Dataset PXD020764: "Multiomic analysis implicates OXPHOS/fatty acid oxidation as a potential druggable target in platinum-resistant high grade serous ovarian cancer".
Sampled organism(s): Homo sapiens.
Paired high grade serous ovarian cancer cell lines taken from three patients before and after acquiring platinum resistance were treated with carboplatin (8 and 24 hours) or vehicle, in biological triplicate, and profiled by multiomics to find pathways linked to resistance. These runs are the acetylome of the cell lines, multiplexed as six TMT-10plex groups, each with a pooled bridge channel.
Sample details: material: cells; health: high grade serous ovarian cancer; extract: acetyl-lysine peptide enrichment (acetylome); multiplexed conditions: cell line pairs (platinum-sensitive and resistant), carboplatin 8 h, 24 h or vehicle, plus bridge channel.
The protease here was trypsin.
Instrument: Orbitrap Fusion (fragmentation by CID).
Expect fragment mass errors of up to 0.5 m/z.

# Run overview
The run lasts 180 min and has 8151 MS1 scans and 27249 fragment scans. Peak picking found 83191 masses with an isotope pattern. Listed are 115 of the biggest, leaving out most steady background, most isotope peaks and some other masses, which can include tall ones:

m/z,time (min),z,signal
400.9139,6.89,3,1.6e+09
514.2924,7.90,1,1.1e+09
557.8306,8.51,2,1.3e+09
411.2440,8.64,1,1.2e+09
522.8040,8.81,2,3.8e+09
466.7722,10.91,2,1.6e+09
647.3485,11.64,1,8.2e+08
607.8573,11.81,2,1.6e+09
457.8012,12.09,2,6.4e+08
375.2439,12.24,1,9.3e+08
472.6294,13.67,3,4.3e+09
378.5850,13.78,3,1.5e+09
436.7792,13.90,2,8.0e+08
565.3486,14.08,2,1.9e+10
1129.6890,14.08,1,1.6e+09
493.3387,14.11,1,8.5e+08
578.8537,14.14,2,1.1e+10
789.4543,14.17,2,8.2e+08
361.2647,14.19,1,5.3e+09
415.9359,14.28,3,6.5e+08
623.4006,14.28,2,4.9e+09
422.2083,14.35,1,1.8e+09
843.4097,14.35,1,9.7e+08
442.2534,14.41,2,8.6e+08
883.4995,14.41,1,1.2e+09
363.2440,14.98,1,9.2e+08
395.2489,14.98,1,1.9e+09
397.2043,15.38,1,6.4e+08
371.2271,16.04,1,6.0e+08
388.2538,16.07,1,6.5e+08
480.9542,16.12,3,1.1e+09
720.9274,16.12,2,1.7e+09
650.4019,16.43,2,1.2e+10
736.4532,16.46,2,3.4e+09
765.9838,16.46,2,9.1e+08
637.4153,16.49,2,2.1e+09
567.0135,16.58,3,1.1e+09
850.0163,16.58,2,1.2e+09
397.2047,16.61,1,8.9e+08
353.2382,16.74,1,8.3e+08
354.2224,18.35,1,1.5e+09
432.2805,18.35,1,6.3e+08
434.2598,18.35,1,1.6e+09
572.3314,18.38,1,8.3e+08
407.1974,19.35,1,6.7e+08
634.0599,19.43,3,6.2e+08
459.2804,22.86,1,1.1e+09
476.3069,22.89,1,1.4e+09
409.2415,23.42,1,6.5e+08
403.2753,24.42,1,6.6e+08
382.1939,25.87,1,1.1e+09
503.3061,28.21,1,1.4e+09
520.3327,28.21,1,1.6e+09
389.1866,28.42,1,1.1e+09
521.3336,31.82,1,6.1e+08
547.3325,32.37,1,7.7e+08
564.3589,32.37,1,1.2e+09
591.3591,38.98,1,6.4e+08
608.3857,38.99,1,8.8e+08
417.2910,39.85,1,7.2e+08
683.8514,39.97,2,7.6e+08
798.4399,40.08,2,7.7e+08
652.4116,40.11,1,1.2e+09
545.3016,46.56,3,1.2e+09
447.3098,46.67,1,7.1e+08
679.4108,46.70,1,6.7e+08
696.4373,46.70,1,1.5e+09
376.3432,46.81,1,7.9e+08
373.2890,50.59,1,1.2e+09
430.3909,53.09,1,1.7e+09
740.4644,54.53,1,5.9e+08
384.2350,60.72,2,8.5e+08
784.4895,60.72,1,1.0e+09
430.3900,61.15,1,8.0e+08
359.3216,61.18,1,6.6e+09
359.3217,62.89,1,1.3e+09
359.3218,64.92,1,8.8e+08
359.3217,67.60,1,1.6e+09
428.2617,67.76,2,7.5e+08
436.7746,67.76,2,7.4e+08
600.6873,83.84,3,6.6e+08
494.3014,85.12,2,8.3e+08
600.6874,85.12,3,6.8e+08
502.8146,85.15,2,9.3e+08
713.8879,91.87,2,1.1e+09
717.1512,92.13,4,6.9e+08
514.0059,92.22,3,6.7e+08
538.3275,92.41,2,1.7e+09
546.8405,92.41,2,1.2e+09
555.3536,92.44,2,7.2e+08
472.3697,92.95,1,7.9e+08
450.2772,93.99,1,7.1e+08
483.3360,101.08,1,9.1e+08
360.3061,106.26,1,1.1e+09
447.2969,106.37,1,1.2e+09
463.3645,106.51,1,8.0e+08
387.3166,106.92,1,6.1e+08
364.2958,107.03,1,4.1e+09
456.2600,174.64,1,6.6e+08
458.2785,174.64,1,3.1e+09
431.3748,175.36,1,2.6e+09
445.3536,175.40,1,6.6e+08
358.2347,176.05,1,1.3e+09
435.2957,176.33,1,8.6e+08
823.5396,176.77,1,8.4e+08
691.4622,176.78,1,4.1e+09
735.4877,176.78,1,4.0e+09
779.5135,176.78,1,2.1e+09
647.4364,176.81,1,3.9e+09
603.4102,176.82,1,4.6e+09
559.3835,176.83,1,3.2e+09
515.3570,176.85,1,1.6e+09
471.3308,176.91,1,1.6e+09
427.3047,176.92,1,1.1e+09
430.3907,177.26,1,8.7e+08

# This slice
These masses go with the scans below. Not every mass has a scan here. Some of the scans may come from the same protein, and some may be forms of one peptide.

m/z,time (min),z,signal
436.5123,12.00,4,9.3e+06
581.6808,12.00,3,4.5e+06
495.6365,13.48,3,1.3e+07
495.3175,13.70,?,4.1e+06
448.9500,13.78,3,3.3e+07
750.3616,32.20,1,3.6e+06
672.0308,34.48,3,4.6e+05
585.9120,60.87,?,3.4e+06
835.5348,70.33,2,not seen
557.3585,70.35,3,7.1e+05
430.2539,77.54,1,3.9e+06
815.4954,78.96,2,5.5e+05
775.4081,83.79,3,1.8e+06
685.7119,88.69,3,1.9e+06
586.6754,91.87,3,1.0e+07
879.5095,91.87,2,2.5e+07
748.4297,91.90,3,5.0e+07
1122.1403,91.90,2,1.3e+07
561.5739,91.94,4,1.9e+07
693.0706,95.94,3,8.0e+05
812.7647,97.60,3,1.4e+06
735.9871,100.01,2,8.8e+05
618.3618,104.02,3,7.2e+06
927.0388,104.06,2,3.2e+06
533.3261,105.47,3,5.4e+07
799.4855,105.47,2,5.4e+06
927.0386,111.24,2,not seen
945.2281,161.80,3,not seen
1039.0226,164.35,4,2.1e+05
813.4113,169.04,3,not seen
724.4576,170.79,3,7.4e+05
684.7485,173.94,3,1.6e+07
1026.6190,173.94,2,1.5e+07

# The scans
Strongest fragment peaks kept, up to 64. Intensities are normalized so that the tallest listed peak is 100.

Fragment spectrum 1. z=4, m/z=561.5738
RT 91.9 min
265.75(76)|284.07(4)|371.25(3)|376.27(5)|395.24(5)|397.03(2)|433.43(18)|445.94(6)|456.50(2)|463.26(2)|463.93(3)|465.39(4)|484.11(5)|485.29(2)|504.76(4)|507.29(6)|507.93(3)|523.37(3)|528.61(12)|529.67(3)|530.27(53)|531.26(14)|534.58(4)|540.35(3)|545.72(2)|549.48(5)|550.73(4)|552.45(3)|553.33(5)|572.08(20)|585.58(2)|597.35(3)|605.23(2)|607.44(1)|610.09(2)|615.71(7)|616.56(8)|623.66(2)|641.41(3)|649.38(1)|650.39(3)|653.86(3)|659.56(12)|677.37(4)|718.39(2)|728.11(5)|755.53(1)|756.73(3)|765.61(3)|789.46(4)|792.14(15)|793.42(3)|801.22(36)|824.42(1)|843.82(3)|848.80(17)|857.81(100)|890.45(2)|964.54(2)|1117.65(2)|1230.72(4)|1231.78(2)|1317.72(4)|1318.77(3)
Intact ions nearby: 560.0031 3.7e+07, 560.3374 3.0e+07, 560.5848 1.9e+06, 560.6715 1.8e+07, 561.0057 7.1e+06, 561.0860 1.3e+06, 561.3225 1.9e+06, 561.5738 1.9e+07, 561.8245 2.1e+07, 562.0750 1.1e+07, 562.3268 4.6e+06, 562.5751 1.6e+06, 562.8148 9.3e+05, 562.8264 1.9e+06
Call: (tmt)-DIM(ox)LATGK(ac)LSPDAIPGK(tmt) (prob. 0.99)
Explained peaks: 376.27 y1, 433.43 y2, 530.27 y3, 265.75 y3^2, 463.93 y7^2, 507.29 y8^2, 677.37 y11^2, 728.11 y12^2, 718.39 b4, 789.46 b5, 890.45 b6, 1117.65 b8, 1230.72 b9, 1317.72 b10, 659.56 b10^2, 765.61 b12^2, 801.22 b13^2, 857.81 b14^2, 792.14 b13-H2O^2, 848.80 b14-H2O^2, 531.26 y3 isotope, 1231.78 b9 isotope, 1318.77 b10 isotope

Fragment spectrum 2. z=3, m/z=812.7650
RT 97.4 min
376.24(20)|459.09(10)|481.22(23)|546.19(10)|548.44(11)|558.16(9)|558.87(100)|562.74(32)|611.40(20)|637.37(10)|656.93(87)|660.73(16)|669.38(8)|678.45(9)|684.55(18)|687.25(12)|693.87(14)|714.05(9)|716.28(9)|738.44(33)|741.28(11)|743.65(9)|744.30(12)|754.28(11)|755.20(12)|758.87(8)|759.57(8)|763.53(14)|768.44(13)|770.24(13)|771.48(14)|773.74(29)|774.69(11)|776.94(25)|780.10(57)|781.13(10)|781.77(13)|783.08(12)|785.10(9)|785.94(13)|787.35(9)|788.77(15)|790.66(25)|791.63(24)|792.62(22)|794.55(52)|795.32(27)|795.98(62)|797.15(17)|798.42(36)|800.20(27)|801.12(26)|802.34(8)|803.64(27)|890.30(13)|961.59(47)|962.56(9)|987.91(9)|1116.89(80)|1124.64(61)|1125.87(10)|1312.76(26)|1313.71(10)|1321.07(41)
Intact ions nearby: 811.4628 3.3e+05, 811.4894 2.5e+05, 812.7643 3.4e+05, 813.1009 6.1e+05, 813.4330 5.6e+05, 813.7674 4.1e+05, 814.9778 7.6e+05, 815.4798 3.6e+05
Call: (tmt)-IIDINYYPVPEAC(cam)LSNK(ac)R (prob. 0.90)
Explained peaks: 546.19 y4, 1116.89 y9, 558.87 y9^2, 1312.76 y11, 656.93 y11^2, 738.44 y12^2, 684.55 b4, 798.42 b5, 961.59 b6, 1124.64 b7, 962.56 b6 isotope, 1313.71 y11 isotope

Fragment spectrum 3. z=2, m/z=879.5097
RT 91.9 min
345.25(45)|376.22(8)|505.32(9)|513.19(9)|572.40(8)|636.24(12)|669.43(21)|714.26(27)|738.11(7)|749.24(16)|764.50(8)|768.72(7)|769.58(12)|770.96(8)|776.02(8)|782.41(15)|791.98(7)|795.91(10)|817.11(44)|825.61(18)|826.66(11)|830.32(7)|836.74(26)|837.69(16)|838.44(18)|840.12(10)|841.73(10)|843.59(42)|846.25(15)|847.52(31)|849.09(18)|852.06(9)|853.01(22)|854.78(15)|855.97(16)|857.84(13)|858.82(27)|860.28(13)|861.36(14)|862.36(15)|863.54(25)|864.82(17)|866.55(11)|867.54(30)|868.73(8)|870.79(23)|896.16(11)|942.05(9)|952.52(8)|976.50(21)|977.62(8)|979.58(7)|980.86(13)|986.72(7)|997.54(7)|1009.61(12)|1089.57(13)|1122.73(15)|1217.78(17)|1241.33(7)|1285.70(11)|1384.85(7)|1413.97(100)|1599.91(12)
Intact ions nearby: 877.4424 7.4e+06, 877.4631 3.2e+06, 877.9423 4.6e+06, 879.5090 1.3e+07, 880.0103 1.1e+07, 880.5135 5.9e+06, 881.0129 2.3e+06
Call: (tmt)-DPVQLNLLYVQAR (prob. 0.99)
Explained peaks: 636.24 y5, 749.24 y6, 862.36 y7, 976.50 y8, 1089.57 y9, 1217.78 y10, 1413.97 y12, 345.25 b1, 669.43 b4, 782.41 b5, 1009.61 b7, 1122.73 b8, 1285.70 b9, 1384.85 b10, 764.50 b5-H2O, 513.19 a3, 870.79 precursor-H2O^2, 977.62 y8 isotope

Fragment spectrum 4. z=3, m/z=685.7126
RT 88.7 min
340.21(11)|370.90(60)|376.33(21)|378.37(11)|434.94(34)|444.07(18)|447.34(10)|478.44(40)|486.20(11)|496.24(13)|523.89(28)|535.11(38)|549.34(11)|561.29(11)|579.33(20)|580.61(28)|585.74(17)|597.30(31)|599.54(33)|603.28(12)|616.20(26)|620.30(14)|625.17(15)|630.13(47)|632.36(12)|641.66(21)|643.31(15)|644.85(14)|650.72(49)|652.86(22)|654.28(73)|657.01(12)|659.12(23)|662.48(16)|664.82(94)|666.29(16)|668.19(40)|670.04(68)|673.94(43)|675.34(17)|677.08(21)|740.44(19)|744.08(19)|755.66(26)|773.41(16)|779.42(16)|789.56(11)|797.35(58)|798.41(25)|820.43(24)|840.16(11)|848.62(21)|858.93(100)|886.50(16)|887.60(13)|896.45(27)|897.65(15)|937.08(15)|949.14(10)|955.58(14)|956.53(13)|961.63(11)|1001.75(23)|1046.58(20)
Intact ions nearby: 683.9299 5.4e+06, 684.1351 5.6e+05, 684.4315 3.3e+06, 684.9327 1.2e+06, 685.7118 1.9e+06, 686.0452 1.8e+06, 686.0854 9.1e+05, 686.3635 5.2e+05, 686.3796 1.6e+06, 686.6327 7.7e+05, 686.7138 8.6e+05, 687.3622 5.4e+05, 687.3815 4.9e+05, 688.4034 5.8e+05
Call: (tmt)-AGAGLSSLC(cam)LVLSTRPHS (prob. 0.99)
Explained peaks: 496.24 y4, 597.30 y5, 797.35 y7, 896.45 y8, 486.20 b4, 599.54 b5, 773.41 b7, 886.50 b8, 1046.58 b9, 523.89 b9^2, 580.61 b10^2, 630.13 b11^2, 858.93 b15^2, 650.72 b17^3, 666.29 y6-H2O, 779.42 y7-H2O, 340.21 y3 or b2-H2O, 585.74 y10^2 or y17^3, 798.41 y7 isotope, 897.65 y8 isotope

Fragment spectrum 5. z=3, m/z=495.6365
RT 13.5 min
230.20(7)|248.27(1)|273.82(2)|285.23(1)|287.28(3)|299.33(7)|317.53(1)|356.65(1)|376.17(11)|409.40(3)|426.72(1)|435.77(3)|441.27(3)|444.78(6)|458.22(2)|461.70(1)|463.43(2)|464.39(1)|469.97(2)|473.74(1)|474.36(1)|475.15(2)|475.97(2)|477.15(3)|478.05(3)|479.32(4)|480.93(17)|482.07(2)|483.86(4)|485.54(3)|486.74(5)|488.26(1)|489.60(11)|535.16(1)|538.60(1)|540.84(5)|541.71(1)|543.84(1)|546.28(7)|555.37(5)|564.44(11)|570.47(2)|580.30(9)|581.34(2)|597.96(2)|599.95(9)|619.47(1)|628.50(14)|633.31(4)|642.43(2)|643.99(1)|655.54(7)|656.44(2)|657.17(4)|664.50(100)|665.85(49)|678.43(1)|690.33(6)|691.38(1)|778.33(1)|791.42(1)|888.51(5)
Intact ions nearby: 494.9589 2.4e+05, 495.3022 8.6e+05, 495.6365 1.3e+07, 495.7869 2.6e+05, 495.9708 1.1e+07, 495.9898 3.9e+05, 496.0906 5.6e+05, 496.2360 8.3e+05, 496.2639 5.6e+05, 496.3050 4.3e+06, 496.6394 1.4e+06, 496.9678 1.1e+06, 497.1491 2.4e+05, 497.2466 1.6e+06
Call: (tmt)-GPGRPTGSK(ac)K(tmt) (prob. 0.99)
Explained peaks: 376.17 y1, 546.28 y2, 633.31 y3, 690.33 y4, 888.51 y6, 444.78 y6^2, 599.95 y9^2, 441.27 b3, 555.37 b9^2, 580.30 b4-NH3, 489.60 precursor-H2O^3, 581.34 b4-NH3 isotope, 691.38 y4 isotope

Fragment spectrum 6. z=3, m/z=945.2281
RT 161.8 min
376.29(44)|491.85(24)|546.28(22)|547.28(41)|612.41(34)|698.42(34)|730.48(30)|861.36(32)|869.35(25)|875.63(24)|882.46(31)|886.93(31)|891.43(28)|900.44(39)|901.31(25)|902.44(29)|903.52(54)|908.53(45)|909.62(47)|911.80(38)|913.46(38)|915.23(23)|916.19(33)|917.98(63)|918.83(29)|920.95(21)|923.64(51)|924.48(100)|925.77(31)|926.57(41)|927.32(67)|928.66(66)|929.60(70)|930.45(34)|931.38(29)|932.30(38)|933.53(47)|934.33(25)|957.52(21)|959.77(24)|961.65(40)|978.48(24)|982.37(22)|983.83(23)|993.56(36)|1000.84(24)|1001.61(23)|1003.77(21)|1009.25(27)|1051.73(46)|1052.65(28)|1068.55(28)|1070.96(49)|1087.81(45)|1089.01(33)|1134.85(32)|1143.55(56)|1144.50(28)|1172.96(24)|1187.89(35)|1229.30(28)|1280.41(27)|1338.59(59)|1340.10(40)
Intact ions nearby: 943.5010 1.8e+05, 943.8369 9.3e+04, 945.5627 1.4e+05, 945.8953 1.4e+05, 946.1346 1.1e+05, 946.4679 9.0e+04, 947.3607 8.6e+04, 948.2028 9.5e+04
Call: (tmt)-LQLNGNLQLELAQVLAQERPK(tmt) (prob. 0.90)
Explained peaks: 376.29 y1, 957.52 y6, 926.57 y14^2, 1068.55 y17^2, 698.42 b4, 491.85 b7^2, 882.46 b14^2

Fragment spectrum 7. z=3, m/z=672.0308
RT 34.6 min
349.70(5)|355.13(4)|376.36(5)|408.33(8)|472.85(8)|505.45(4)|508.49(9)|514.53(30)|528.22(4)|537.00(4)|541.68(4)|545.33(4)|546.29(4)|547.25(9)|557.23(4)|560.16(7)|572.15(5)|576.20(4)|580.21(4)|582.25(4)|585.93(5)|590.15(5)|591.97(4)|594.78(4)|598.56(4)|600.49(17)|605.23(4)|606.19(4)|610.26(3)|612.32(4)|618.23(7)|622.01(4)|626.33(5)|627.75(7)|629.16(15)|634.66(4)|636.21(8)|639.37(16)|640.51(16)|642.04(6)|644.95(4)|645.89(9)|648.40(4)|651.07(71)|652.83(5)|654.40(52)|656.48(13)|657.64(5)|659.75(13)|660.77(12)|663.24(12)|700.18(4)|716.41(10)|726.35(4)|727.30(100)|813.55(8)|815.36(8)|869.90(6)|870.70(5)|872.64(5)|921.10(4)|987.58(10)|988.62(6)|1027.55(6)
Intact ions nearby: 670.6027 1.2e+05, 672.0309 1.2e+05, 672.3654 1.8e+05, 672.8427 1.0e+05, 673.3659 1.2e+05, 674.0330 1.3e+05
Call: (tmt)-GTGTK(ac)VGDPQELNGITR (prob. 0.99)
Explained peaks: 560.16 y5, 1027.55 y9, 514.53 y9^2, 600.49 y11^2, 546.29 b4, 716.41 b5, 815.36 b6, 408.33 b6^2, 987.58 b8, 528.22 b4-H2O, 988.62 b8 isotope

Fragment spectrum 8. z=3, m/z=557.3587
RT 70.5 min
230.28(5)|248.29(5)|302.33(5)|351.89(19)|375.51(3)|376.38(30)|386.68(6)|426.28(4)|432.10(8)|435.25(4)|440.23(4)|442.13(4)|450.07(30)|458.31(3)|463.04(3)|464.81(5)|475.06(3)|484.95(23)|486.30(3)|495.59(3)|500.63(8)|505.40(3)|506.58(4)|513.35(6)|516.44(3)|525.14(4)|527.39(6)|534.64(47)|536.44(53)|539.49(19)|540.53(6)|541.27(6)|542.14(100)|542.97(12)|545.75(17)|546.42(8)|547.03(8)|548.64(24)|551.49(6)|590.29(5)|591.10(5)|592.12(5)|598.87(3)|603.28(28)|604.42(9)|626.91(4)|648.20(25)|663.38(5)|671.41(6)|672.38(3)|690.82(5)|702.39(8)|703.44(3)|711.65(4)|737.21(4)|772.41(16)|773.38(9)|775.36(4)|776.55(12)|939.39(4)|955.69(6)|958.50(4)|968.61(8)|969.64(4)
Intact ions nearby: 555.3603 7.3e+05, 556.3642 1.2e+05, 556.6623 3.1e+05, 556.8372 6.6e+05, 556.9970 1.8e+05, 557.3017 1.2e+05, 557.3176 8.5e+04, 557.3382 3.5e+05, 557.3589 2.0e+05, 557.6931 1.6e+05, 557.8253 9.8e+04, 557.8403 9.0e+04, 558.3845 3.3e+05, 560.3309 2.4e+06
Call: (tmt)-LNTITPVVGK(ac)K(tmt) (prob. 0.99)
Explained peaks: 376.38 y1, 546.42 y2, 603.28 y3, 702.39 y4, 351.89 y4^2, 450.07 y6^2, 671.41 b4, 772.41 b5, 968.61 b7, 484.95 b7^2, 534.64 b8^2, 648.20 b10^2, 541.27 b3-NH3, 604.42 y3 isotope, 672.38 b4 isotope, 703.44 y4 isotope, 773.38 b5 isotope, 969.64 b7 isotope

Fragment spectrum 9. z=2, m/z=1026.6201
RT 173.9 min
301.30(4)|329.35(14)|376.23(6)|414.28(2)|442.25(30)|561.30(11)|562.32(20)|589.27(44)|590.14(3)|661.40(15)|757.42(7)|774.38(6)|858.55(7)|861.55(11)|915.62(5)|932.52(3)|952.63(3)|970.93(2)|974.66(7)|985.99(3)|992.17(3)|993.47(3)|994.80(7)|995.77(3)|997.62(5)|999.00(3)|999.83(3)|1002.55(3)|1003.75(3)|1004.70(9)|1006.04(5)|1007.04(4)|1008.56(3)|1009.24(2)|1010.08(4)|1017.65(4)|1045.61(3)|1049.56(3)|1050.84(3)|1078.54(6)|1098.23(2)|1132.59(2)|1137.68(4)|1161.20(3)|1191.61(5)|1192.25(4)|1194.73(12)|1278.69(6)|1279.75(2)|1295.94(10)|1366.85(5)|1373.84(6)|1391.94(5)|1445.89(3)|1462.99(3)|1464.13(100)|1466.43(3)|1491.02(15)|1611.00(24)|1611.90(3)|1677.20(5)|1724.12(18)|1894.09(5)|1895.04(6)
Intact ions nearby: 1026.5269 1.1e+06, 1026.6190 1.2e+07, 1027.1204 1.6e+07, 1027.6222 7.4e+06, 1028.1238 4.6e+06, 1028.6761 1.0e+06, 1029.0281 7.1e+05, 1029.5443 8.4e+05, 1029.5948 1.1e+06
Call: (tmt)-VLFPATGYLSIVWK(tmt) (prob. 0.99)
Explained peaks: 376.23 y1, 562.32 y2, 661.40 y3, 774.38 y4, 861.55 y5, 974.66 y6, 1137.68 y7, 1194.73 y8, 1295.94 y9, 1366.85 y10, 1464.13 y11, 1611.00 y12, 1724.12 y13, 329.35 b1, 442.25 b2, 589.27 b3, 858.55 b6, 915.62 b7, 1078.54 b8, 1191.61 b9, 1391.94 b11, 1491.02 b12, 1445.89 y11-H2O, 1373.84 b11-H2O, 301.30 a1, 414.28 a2, 561.30 a3, 1462.99 a12, 1017.65 precursor-H2O^2, 590.14 b3 isotope, 1611.90 y12 isotope

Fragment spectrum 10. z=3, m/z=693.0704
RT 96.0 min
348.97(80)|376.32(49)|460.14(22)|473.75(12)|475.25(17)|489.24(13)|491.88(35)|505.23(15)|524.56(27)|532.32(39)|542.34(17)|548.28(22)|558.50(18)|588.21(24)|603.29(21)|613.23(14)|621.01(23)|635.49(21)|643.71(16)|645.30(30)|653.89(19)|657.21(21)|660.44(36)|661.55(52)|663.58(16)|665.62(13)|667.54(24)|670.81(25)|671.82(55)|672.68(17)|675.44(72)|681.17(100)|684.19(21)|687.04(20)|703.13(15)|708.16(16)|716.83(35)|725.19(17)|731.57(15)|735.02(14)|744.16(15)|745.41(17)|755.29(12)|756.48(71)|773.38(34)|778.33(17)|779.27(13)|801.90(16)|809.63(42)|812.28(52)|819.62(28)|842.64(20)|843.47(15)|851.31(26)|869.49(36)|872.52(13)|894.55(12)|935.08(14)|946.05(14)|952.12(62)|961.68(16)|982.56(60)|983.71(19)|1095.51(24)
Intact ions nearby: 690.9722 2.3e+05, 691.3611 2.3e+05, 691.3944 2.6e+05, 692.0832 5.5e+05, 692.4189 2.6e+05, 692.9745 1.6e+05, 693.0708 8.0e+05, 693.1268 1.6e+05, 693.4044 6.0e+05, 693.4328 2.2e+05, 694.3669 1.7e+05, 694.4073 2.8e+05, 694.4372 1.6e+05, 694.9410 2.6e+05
Call: (tmt)-VAAAVDLIIK(ac)SHQGLDR (prob. 0.99)
Explained peaks: 460.14 y4, 588.21 y5, 725.19 y6, 812.28 y7, 1095.51 y9, 661.55 y11^2, 542.34 b4, 756.48 b6, 869.49 b7, 982.56 b8, 745.41 b12^2, 809.63 b13^2, 894.55 b15^2, 952.12 b16^2, 491.88 y8^2 or b8^2, 548.28 y9^2 or b9^2, 687.04 precursor-H2O^3, 983.71 b8 isotope

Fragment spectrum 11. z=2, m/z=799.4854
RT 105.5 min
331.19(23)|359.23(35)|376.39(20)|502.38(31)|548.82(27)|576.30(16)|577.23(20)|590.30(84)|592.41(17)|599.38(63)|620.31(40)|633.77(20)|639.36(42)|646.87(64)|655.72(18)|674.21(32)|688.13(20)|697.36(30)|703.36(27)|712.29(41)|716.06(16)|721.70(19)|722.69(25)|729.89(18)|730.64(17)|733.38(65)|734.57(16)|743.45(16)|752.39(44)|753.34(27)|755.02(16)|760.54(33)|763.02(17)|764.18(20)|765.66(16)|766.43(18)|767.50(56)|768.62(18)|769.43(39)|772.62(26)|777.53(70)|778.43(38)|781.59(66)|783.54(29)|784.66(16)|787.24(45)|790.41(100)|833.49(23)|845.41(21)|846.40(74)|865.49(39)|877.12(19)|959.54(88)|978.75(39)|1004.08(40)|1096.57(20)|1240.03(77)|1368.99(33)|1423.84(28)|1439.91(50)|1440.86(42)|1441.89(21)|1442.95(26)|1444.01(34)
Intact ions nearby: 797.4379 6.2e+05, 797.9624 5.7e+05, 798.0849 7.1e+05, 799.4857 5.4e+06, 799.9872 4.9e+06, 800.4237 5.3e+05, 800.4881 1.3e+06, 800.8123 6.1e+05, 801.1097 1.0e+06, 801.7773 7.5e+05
Call: (tmt)-EGGFLLLHTLLR (prob. 0.99)
Explained peaks: 502.38 y4, 639.36 y5, 752.39 y6, 865.49 y7, 978.75 y8, 359.23 b1, 620.31 b4, 733.38 b5, 846.40 b6, 959.54 b7, 1096.57 b8, 548.82 b8^2, 599.38 b9^2, 1423.84 b11, 331.19 a1, 790.41 precursor-H2O^2, 734.57 b5 isotope, 753.34 y6 isotope

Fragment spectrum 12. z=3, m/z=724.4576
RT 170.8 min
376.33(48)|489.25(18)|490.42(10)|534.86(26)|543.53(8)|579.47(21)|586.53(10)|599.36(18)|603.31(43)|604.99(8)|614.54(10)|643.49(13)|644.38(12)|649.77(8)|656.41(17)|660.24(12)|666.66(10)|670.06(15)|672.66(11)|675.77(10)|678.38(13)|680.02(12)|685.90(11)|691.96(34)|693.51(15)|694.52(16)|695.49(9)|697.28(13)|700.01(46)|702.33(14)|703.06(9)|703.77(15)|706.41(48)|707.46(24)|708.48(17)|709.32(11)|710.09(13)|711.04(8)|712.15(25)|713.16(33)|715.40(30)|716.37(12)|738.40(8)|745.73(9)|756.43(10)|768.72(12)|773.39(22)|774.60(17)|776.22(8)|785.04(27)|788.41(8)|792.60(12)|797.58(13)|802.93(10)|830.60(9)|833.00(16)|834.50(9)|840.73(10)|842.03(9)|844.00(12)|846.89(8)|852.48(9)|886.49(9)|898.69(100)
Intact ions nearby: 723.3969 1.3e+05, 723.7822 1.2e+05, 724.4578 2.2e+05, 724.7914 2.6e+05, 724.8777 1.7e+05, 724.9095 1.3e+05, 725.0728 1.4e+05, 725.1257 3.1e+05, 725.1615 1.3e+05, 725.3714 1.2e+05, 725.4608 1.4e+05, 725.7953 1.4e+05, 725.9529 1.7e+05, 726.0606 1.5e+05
Call: (tmt)-LVTLPVSFAQLK(ac)NLK(tmt) (prob. 0.99)
Explained peaks: 376.33 y1, 489.25 y2, 603.31 y3, 773.39 y4, 886.49 y5, 710.09 y10^2, 656.41 b4, 852.48 b6, 579.47 b9^2, 643.49 b10^2, 700.01 b11^2, 785.04 b12^2, 842.03 b13^2, 898.69 b14^2, 756.43 y4-NH3, 834.50 b6-H2O

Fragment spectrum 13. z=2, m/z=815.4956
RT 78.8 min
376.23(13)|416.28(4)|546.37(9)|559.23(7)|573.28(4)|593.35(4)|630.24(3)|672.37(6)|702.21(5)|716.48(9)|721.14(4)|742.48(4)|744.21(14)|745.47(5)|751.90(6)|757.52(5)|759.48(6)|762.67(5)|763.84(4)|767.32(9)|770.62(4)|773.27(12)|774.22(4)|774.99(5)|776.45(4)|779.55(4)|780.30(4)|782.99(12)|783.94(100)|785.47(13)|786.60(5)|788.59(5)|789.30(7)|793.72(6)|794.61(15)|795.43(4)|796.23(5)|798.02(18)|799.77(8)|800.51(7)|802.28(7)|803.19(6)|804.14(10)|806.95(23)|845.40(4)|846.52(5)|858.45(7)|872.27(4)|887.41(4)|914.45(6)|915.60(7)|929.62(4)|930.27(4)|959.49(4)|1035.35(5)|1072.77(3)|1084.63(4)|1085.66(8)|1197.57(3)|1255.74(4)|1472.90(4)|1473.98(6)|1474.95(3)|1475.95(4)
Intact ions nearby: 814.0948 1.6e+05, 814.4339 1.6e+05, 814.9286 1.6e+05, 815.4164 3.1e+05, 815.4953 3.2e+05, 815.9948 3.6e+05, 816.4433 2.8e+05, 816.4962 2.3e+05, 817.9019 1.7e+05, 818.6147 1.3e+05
Call: (tmt)-AEEILEK(ac)GLK(tmt) (prob. 0.99)
Explained peaks: 376.23 y1, 546.37 y3, 716.48 y4, 559.23 b3, 672.37 b4, 785.47 b5, 914.45 b6, 1084.63 b7, 767.32 b5-H2O, 786.60 b5 isotope

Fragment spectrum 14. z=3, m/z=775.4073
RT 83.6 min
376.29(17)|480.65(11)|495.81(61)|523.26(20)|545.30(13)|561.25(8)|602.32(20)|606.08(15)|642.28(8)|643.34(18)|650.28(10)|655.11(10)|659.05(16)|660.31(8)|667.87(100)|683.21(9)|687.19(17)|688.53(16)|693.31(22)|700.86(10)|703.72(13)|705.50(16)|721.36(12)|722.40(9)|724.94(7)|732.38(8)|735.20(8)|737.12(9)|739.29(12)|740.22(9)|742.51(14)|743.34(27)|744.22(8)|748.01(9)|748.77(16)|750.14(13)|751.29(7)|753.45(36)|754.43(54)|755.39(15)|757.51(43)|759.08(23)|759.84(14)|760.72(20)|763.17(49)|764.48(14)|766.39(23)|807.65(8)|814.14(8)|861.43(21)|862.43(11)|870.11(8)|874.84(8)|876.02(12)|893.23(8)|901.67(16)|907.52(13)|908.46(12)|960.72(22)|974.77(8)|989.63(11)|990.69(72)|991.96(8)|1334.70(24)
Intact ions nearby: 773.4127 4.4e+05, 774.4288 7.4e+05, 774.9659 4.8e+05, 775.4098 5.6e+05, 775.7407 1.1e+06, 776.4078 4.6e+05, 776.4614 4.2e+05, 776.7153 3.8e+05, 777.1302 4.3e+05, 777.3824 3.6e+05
Call: (tmt)-AC(cam)LDTAVENMPSLK(ac)M(ox)K(tmt) (prob. 0.99)
Explained peaks: 376.29 y1, 523.26 y2, 693.31 y3, 990.69 y6, 495.81 y6^2, 683.21 y9^2, 732.38 y10^2, 876.02 y13^2, 861.43 b6, 545.30 b8^2, 602.32 b9^2, 1334.70 b10, 667.87 b10^2, 901.67 b14^2, 974.77 b15^2, 659.05 b10-H2O^2, 807.65 b13-H2O^2, 862.43 b6 isotope

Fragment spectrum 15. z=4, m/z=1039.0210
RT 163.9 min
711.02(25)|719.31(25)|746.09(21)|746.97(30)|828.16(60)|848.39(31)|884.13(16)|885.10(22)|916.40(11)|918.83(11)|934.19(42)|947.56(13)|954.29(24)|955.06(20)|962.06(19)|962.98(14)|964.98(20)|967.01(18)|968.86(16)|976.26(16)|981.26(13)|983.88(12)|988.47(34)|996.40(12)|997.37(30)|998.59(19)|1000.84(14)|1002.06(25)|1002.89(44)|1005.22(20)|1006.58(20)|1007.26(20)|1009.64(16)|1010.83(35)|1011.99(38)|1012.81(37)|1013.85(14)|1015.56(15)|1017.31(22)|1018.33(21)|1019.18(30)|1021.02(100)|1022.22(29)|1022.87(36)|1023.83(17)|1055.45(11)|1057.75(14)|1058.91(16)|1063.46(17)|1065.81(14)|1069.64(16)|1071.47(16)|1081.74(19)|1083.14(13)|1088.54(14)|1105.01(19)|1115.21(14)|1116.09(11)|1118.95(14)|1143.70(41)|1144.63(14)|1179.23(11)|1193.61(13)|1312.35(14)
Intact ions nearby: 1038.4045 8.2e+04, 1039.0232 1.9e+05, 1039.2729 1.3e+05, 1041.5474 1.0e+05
Call: (tmt)-ALC(cam)GFTEAAAQAAYLVGVSDPN(deam)SQAGQQGLVEPTQFAR (prob. 0.20); (tmt)-ALC(cam)GFTEAAAQAAYLVGVSDPNSQAGQQ(deam)GLVEPTQFAR (prob. 0.15); (tmt)-ALC(cam)GFTEAAAQAAYLVGVSDPNSQ(deam)AGQQGLVEPTQFAR (prob. 0.15); (tmt)-ALC(cam)GFTEAAAQAAYLVGVSDPNSQAGQ(deam)QGLVEPTQFAR (prob. 0.15); other (prob. 0.35)
Explained peaks (first sequence): 719.31 y6, 848.39 y7, 947.56 y8, 1022.87 y19^2, 1055.45 b19^2, 1193.61 y23^2 or a10

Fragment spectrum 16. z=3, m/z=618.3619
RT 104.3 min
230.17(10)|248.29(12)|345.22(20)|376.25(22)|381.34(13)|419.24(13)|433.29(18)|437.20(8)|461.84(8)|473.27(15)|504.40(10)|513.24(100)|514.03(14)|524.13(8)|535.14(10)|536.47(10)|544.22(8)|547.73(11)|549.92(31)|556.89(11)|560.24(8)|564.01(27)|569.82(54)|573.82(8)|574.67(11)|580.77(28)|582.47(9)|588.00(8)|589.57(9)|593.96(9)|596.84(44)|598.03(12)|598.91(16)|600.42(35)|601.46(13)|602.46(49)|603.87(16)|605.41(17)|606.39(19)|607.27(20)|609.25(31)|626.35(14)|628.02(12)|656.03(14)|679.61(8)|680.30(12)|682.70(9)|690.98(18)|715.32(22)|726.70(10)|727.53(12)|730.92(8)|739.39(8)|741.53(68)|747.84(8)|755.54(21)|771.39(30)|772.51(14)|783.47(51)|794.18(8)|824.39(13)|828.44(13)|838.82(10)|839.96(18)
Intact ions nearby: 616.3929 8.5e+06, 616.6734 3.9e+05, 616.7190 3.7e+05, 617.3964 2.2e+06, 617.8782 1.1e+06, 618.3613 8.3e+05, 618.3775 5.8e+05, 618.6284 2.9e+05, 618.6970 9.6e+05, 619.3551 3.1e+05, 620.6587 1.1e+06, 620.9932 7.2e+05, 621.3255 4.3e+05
Call: (tmt)-TPEAVQK(ac)LLEQGLR (prob. 0.99)
Explained peaks: 345.22 y3, 473.27 y4, 602.46 y5, 715.32 y6, 828.44 y7, 564.01 y9^2, 727.53 b5, 513.24 b7^2, 569.82 b8^2, 626.35 b9^2, 690.98 b10^2, 783.47 b12^2, 839.96 b13^2

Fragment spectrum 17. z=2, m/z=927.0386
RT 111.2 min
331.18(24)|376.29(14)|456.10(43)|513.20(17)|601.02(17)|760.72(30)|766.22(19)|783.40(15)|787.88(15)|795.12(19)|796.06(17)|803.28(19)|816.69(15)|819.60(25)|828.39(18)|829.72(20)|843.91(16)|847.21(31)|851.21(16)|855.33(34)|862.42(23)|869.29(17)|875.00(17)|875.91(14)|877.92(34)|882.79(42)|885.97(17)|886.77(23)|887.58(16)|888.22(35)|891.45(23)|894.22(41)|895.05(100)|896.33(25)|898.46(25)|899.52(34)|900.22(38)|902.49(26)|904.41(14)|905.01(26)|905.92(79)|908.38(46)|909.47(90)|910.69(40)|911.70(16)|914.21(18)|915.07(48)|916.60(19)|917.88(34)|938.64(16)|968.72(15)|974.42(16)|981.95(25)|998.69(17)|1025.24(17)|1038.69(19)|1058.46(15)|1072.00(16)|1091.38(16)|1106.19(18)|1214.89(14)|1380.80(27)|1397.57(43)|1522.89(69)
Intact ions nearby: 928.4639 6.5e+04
Call: (tmt)-TPEAVQK(ac)LLEQGLR (prob. 0.90)
Explained peaks: 828.39 y7, 998.69 y8, 1522.89 y13, 331.18 b1, 855.33 b6, 1380.80 b10, 917.88 precursor-H2O^2

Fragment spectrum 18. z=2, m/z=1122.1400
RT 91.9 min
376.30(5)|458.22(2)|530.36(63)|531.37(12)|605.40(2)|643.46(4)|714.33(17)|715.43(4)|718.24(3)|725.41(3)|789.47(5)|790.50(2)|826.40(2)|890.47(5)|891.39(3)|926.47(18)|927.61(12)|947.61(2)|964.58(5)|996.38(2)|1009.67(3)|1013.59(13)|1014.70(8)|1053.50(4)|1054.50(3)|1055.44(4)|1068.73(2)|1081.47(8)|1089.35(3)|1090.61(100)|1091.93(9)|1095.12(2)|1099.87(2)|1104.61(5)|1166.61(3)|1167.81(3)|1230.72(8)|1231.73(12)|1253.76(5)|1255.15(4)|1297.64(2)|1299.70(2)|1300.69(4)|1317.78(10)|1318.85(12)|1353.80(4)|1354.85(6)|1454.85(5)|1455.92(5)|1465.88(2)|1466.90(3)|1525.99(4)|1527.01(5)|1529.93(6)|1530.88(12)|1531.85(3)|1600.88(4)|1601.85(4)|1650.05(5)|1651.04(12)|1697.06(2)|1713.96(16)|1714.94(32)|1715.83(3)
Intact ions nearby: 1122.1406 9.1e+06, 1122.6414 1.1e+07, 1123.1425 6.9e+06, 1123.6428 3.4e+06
Same neutral mass as scan 1, in a different charge state and at about the same time. Shared peaks include that scan's b5, b6, b9, b10, y1 and y3.
Call: (tmt)-DIM(ox)LATGK(ac)LSPDAIPGK(tmt) (prob. 0.99)
Explained peaks: 376.30 y1, 530.36 y3, 643.46 y4, 714.33 y5, 926.47 y7, 1013.59 y8, 1353.80 y11, 1454.85 y12, 1525.99 y13, 458.22 b2, 605.40 b3, 789.47 b5, 890.47 b6, 947.61 b7, 1230.72 b9, 1317.78 b10, 1529.93 b12, 1600.88 b13, 1713.96 b14, 1299.70 b10-H2O, 1300.69 b10-NH3, 1697.06 b14-NH3, 531.37 y3 isotope, 715.43 y5 isotope, 790.50 b5 isotope, 891.39 b6 isotope, 927.61 y7 isotope, 1014.70 y8 isotope, 1455.92 y12 isotope, 1601.85 b13 isotope

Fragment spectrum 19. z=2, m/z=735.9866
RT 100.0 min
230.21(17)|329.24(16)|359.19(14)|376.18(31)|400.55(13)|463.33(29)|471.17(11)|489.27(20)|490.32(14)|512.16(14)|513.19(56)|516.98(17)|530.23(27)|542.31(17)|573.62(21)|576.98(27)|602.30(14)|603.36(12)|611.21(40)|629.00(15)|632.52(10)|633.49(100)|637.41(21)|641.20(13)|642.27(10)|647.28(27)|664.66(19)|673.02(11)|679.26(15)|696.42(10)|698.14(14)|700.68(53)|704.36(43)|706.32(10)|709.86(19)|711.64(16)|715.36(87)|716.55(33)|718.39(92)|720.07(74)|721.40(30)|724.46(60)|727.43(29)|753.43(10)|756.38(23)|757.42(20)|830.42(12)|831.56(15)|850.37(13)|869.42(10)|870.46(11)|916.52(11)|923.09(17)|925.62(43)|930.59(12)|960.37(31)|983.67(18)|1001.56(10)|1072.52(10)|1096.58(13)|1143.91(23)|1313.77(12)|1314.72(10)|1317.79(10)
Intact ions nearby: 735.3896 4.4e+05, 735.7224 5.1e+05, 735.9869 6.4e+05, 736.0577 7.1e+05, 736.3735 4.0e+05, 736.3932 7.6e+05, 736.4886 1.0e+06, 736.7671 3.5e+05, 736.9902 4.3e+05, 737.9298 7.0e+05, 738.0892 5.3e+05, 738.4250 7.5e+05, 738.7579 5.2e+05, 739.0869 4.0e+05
Against scan 10, this peptide measures about 606.23 Da lighter. Recurring here: scan 10's b4, b6 and b7. Moved by the same mass: scan 10's y9 to 489.27 (y2 here).
Call: (tmt)-VAAAVDLIIK(tmt) (prob. 0.99)
Explained peaks: 376.18 y1, 489.27 y2, 602.30 y3, 715.36 y4, 830.42 y5, 329.24 b1, 471.17 b3, 542.31 b4, 641.20 b5, 756.38 b6, 869.42 b7, 359.19 y1-NH3, 716.55 y4 isotope

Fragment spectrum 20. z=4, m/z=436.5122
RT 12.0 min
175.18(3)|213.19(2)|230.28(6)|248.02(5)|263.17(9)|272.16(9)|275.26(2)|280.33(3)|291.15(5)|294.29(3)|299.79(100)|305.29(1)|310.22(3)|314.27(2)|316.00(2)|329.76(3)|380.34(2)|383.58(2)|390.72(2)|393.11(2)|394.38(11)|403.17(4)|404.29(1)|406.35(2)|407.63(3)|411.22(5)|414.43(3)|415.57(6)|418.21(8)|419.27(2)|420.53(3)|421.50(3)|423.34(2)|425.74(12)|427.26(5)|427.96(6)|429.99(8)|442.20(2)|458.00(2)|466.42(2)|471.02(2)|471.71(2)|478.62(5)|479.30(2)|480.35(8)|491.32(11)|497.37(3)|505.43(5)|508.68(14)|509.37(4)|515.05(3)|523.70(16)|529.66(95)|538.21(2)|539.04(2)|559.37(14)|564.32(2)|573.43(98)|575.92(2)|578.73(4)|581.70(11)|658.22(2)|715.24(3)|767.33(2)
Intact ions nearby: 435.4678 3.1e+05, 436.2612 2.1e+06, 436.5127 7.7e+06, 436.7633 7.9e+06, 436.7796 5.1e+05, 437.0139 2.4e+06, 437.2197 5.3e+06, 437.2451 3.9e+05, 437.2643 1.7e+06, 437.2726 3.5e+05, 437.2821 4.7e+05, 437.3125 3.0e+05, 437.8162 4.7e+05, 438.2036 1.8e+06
Call: (tmt)-K(tmt)AEATGEK(ac)RPR (prob. 0.99)
Explained peaks: 175.18 y1, 272.16 y2, 299.79 y4^2, 394.38 b3^2, 429.99 b4^2, 480.35 b5^2, 508.68 b6^2, 573.43 b7^2, 491.32 b9^3, 523.70 b10^3, 559.37 a1

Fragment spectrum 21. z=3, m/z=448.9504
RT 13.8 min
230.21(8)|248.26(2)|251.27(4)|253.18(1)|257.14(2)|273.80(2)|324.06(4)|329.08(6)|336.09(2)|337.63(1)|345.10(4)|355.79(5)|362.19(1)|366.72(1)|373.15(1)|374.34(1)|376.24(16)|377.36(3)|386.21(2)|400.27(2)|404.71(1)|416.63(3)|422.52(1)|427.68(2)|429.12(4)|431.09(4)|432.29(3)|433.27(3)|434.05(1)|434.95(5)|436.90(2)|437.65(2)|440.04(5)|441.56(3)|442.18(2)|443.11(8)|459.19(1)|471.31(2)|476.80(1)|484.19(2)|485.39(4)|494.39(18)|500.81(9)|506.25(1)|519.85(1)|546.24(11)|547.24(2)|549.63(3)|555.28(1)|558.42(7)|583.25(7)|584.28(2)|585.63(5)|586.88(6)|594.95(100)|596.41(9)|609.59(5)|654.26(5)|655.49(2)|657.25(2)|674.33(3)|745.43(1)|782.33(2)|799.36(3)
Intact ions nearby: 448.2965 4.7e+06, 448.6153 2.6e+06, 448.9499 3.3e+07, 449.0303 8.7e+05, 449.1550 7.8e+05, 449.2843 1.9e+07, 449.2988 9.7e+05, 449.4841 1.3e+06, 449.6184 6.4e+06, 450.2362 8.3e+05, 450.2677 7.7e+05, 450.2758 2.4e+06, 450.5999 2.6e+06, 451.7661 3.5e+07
Call: (tmt)-DRVAQK(ac)K(tmt) (prob. 0.99)
Explained peaks: 376.24 y1, 546.24 y2, 674.33 y3, 500.81 y6^2, 345.10 b1, 799.36 b5, 400.27 b5^2, 485.39 b6^2, 583.25 b3-NH3, 377.36 y1 isotope, 547.24 y2 isotope, 584.28 b3-NH3 isotope

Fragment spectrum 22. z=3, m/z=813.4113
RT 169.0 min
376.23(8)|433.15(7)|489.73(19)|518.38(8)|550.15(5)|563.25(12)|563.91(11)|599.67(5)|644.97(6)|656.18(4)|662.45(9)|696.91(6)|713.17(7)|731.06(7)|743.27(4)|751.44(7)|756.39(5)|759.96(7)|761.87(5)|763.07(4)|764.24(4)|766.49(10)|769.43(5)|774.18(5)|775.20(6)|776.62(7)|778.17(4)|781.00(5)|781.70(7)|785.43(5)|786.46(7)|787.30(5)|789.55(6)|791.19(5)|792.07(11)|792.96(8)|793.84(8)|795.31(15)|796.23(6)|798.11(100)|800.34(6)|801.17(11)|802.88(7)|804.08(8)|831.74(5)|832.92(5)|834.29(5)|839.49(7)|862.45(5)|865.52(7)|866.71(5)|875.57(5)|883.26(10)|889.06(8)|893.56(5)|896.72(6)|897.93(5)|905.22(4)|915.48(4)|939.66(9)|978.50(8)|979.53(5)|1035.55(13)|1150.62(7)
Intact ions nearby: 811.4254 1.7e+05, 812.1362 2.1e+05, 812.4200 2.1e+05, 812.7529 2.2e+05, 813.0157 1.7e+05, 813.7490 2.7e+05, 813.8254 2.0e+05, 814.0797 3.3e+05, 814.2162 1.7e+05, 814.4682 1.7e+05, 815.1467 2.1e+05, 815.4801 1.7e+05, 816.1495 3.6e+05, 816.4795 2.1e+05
Call: (tmt)-AFGFNVLFYDPYLSDGVER (prob. 0.90)
Explained peaks: 662.45 y6, 1035.55 y9, 518.38 y9^2, 1150.62 y10, 731.06 y12^2, 766.49 b5, 865.52 b6, 889.06 b13^2, 866.71 b6 isotope

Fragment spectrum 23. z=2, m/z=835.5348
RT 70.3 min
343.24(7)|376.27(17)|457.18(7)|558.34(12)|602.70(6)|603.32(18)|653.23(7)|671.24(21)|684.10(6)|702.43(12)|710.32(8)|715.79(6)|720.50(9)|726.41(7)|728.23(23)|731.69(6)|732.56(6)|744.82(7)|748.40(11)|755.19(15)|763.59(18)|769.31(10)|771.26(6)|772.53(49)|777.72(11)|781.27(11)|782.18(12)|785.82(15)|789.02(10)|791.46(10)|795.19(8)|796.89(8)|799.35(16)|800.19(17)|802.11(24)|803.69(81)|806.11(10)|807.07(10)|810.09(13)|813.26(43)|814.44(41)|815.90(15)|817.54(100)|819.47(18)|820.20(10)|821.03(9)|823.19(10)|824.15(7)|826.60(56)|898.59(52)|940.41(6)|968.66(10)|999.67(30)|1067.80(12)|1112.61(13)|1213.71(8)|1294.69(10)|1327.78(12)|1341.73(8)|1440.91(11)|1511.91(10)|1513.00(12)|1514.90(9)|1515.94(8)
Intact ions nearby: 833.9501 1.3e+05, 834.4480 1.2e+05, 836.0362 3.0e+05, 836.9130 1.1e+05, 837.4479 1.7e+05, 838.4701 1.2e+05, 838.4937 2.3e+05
The same neutral mass as scan 8, in a different charge state and at about the same time. Recurring here: scan 8's b4, b5, b7, y1, y3 and y4.
Call: (tmt)-LNTITPVVGK(ac)K(tmt) (prob. 0.99)
Explained peaks: 376.27 y1, 603.32 y3, 702.43 y4, 898.59 y6, 999.67 y7, 1112.61 y8, 1213.71 y9, 1327.78 y10, 343.24 b1, 457.18 b2, 558.34 b3, 671.24 b4, 772.53 b5, 968.66 b7, 1067.80 b8, 1294.69 b10, 653.23 b4-H2O, 826.60 precursor-H2O^2

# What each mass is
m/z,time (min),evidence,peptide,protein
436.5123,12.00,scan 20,(tmt)-K(tmt)AEATGEK(ac)RPR,HMGA2
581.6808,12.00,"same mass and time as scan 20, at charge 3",(tmt)-K(tmt)AEATGEK(ac)RPR,HMGA2
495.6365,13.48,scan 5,(tmt)-GPGRPTGSK(ac)K(tmt),HMGB2
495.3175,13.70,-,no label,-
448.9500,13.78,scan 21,(tmt)-DRVAQK(ac)K(tmt),RPL5
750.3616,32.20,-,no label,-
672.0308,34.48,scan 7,(tmt)-GTGTK(ac)VGDPQELNGITR,FASN
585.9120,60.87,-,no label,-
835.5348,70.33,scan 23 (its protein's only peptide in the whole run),(tmt)-LNTITPVVGK(ac)K(tmt),CHD8 (rests on one peptide)
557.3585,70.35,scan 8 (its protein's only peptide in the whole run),(tmt)-LNTITPVVGK(ac)K(tmt),CHD8 (rests on one peptide)
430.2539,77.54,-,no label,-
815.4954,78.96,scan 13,(tmt)-AEEILEK(ac)GLK(tmt),RPL11
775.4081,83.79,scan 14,(tmt)-AC(cam)LDTAVENMPSLK(ac)M(ox)K(tmt),FASN
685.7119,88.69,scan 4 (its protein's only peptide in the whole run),(tmt)-AGAGLSSLC(cam)LVLSTRPHS,DDAH2 (rests on one peptide)
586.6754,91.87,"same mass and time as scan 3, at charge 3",(tmt)-DPVQLNLLYVQAR,TLN1 (or a close relative)
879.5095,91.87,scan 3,(tmt)-DPVQLNLLYVQAR,TLN1 (or a close relative)
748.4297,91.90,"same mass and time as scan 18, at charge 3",(tmt)-DIM(ox)LATGK(ac)LSPDAIPGK(tmt),FASN
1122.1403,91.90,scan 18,(tmt)-DIM(ox)LATGK(ac)LSPDAIPGK(tmt),FASN
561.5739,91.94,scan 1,(tmt)-DIM(ox)LATGK(ac)LSPDAIPGK(tmt),FASN
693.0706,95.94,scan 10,(tmt)-VAAAVDLIIK(ac)SHQGLDR,FASN
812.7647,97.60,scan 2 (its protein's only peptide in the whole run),(tmt)-IIDINYYPVPEAC(cam)LSNK(ac)R,RRM1 (rests on one peptide)
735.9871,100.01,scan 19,(tmt)-VAAAVDLIIK(tmt),FASN
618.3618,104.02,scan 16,(tmt)-TPEAVQK(ac)LLEQGLR,FASN
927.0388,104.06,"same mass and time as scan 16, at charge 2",(tmt)-TPEAVQK(ac)LLEQGLR,FASN
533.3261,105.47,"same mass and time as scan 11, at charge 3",(tmt)-EGGFLLLHTLLR,FASN
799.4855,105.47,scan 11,(tmt)-EGGFLLLHTLLR,FASN
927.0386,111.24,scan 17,(tmt)-TPEAVQK(ac)LLEQGLR,FASN
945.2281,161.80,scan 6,(tmt)-LQLNGNLQLELAQVLAQERPK(tmt),FASN
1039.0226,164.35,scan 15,(tmt)-ALC(cam)GFTEAAAQAAYLVGVSDPN(deam)SQAGQQGLVEPTQFAR (only a guess),"TLN1, if the peptide is right"
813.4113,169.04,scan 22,(tmt)-AFGFNVLFYDPYLSDGVER,CTBP1
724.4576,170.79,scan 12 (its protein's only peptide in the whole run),(tmt)-LVTLPVSFAQLK(ac)NLK(tmt),LRRC59 (rests on one peptide)
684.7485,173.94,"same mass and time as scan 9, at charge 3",(tmt)-VLFPATGYLSIVWK(tmt),FASN
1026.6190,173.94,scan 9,(tmt)-VLFPATGYLSIVWK(tmt),FASN

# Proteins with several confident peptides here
- Scans 1, 6, 7, 9, 10, 11, 14, 16, 17, 18 and 19: 9 peptides of Fatty acid synthase (FASN, P49327). These scans cover residues 294-310, 430-443, 884-897, 1188-1208, 1226-1241, 1338-1349, 1575-1591 and 2397-2413 of its 2511 residues.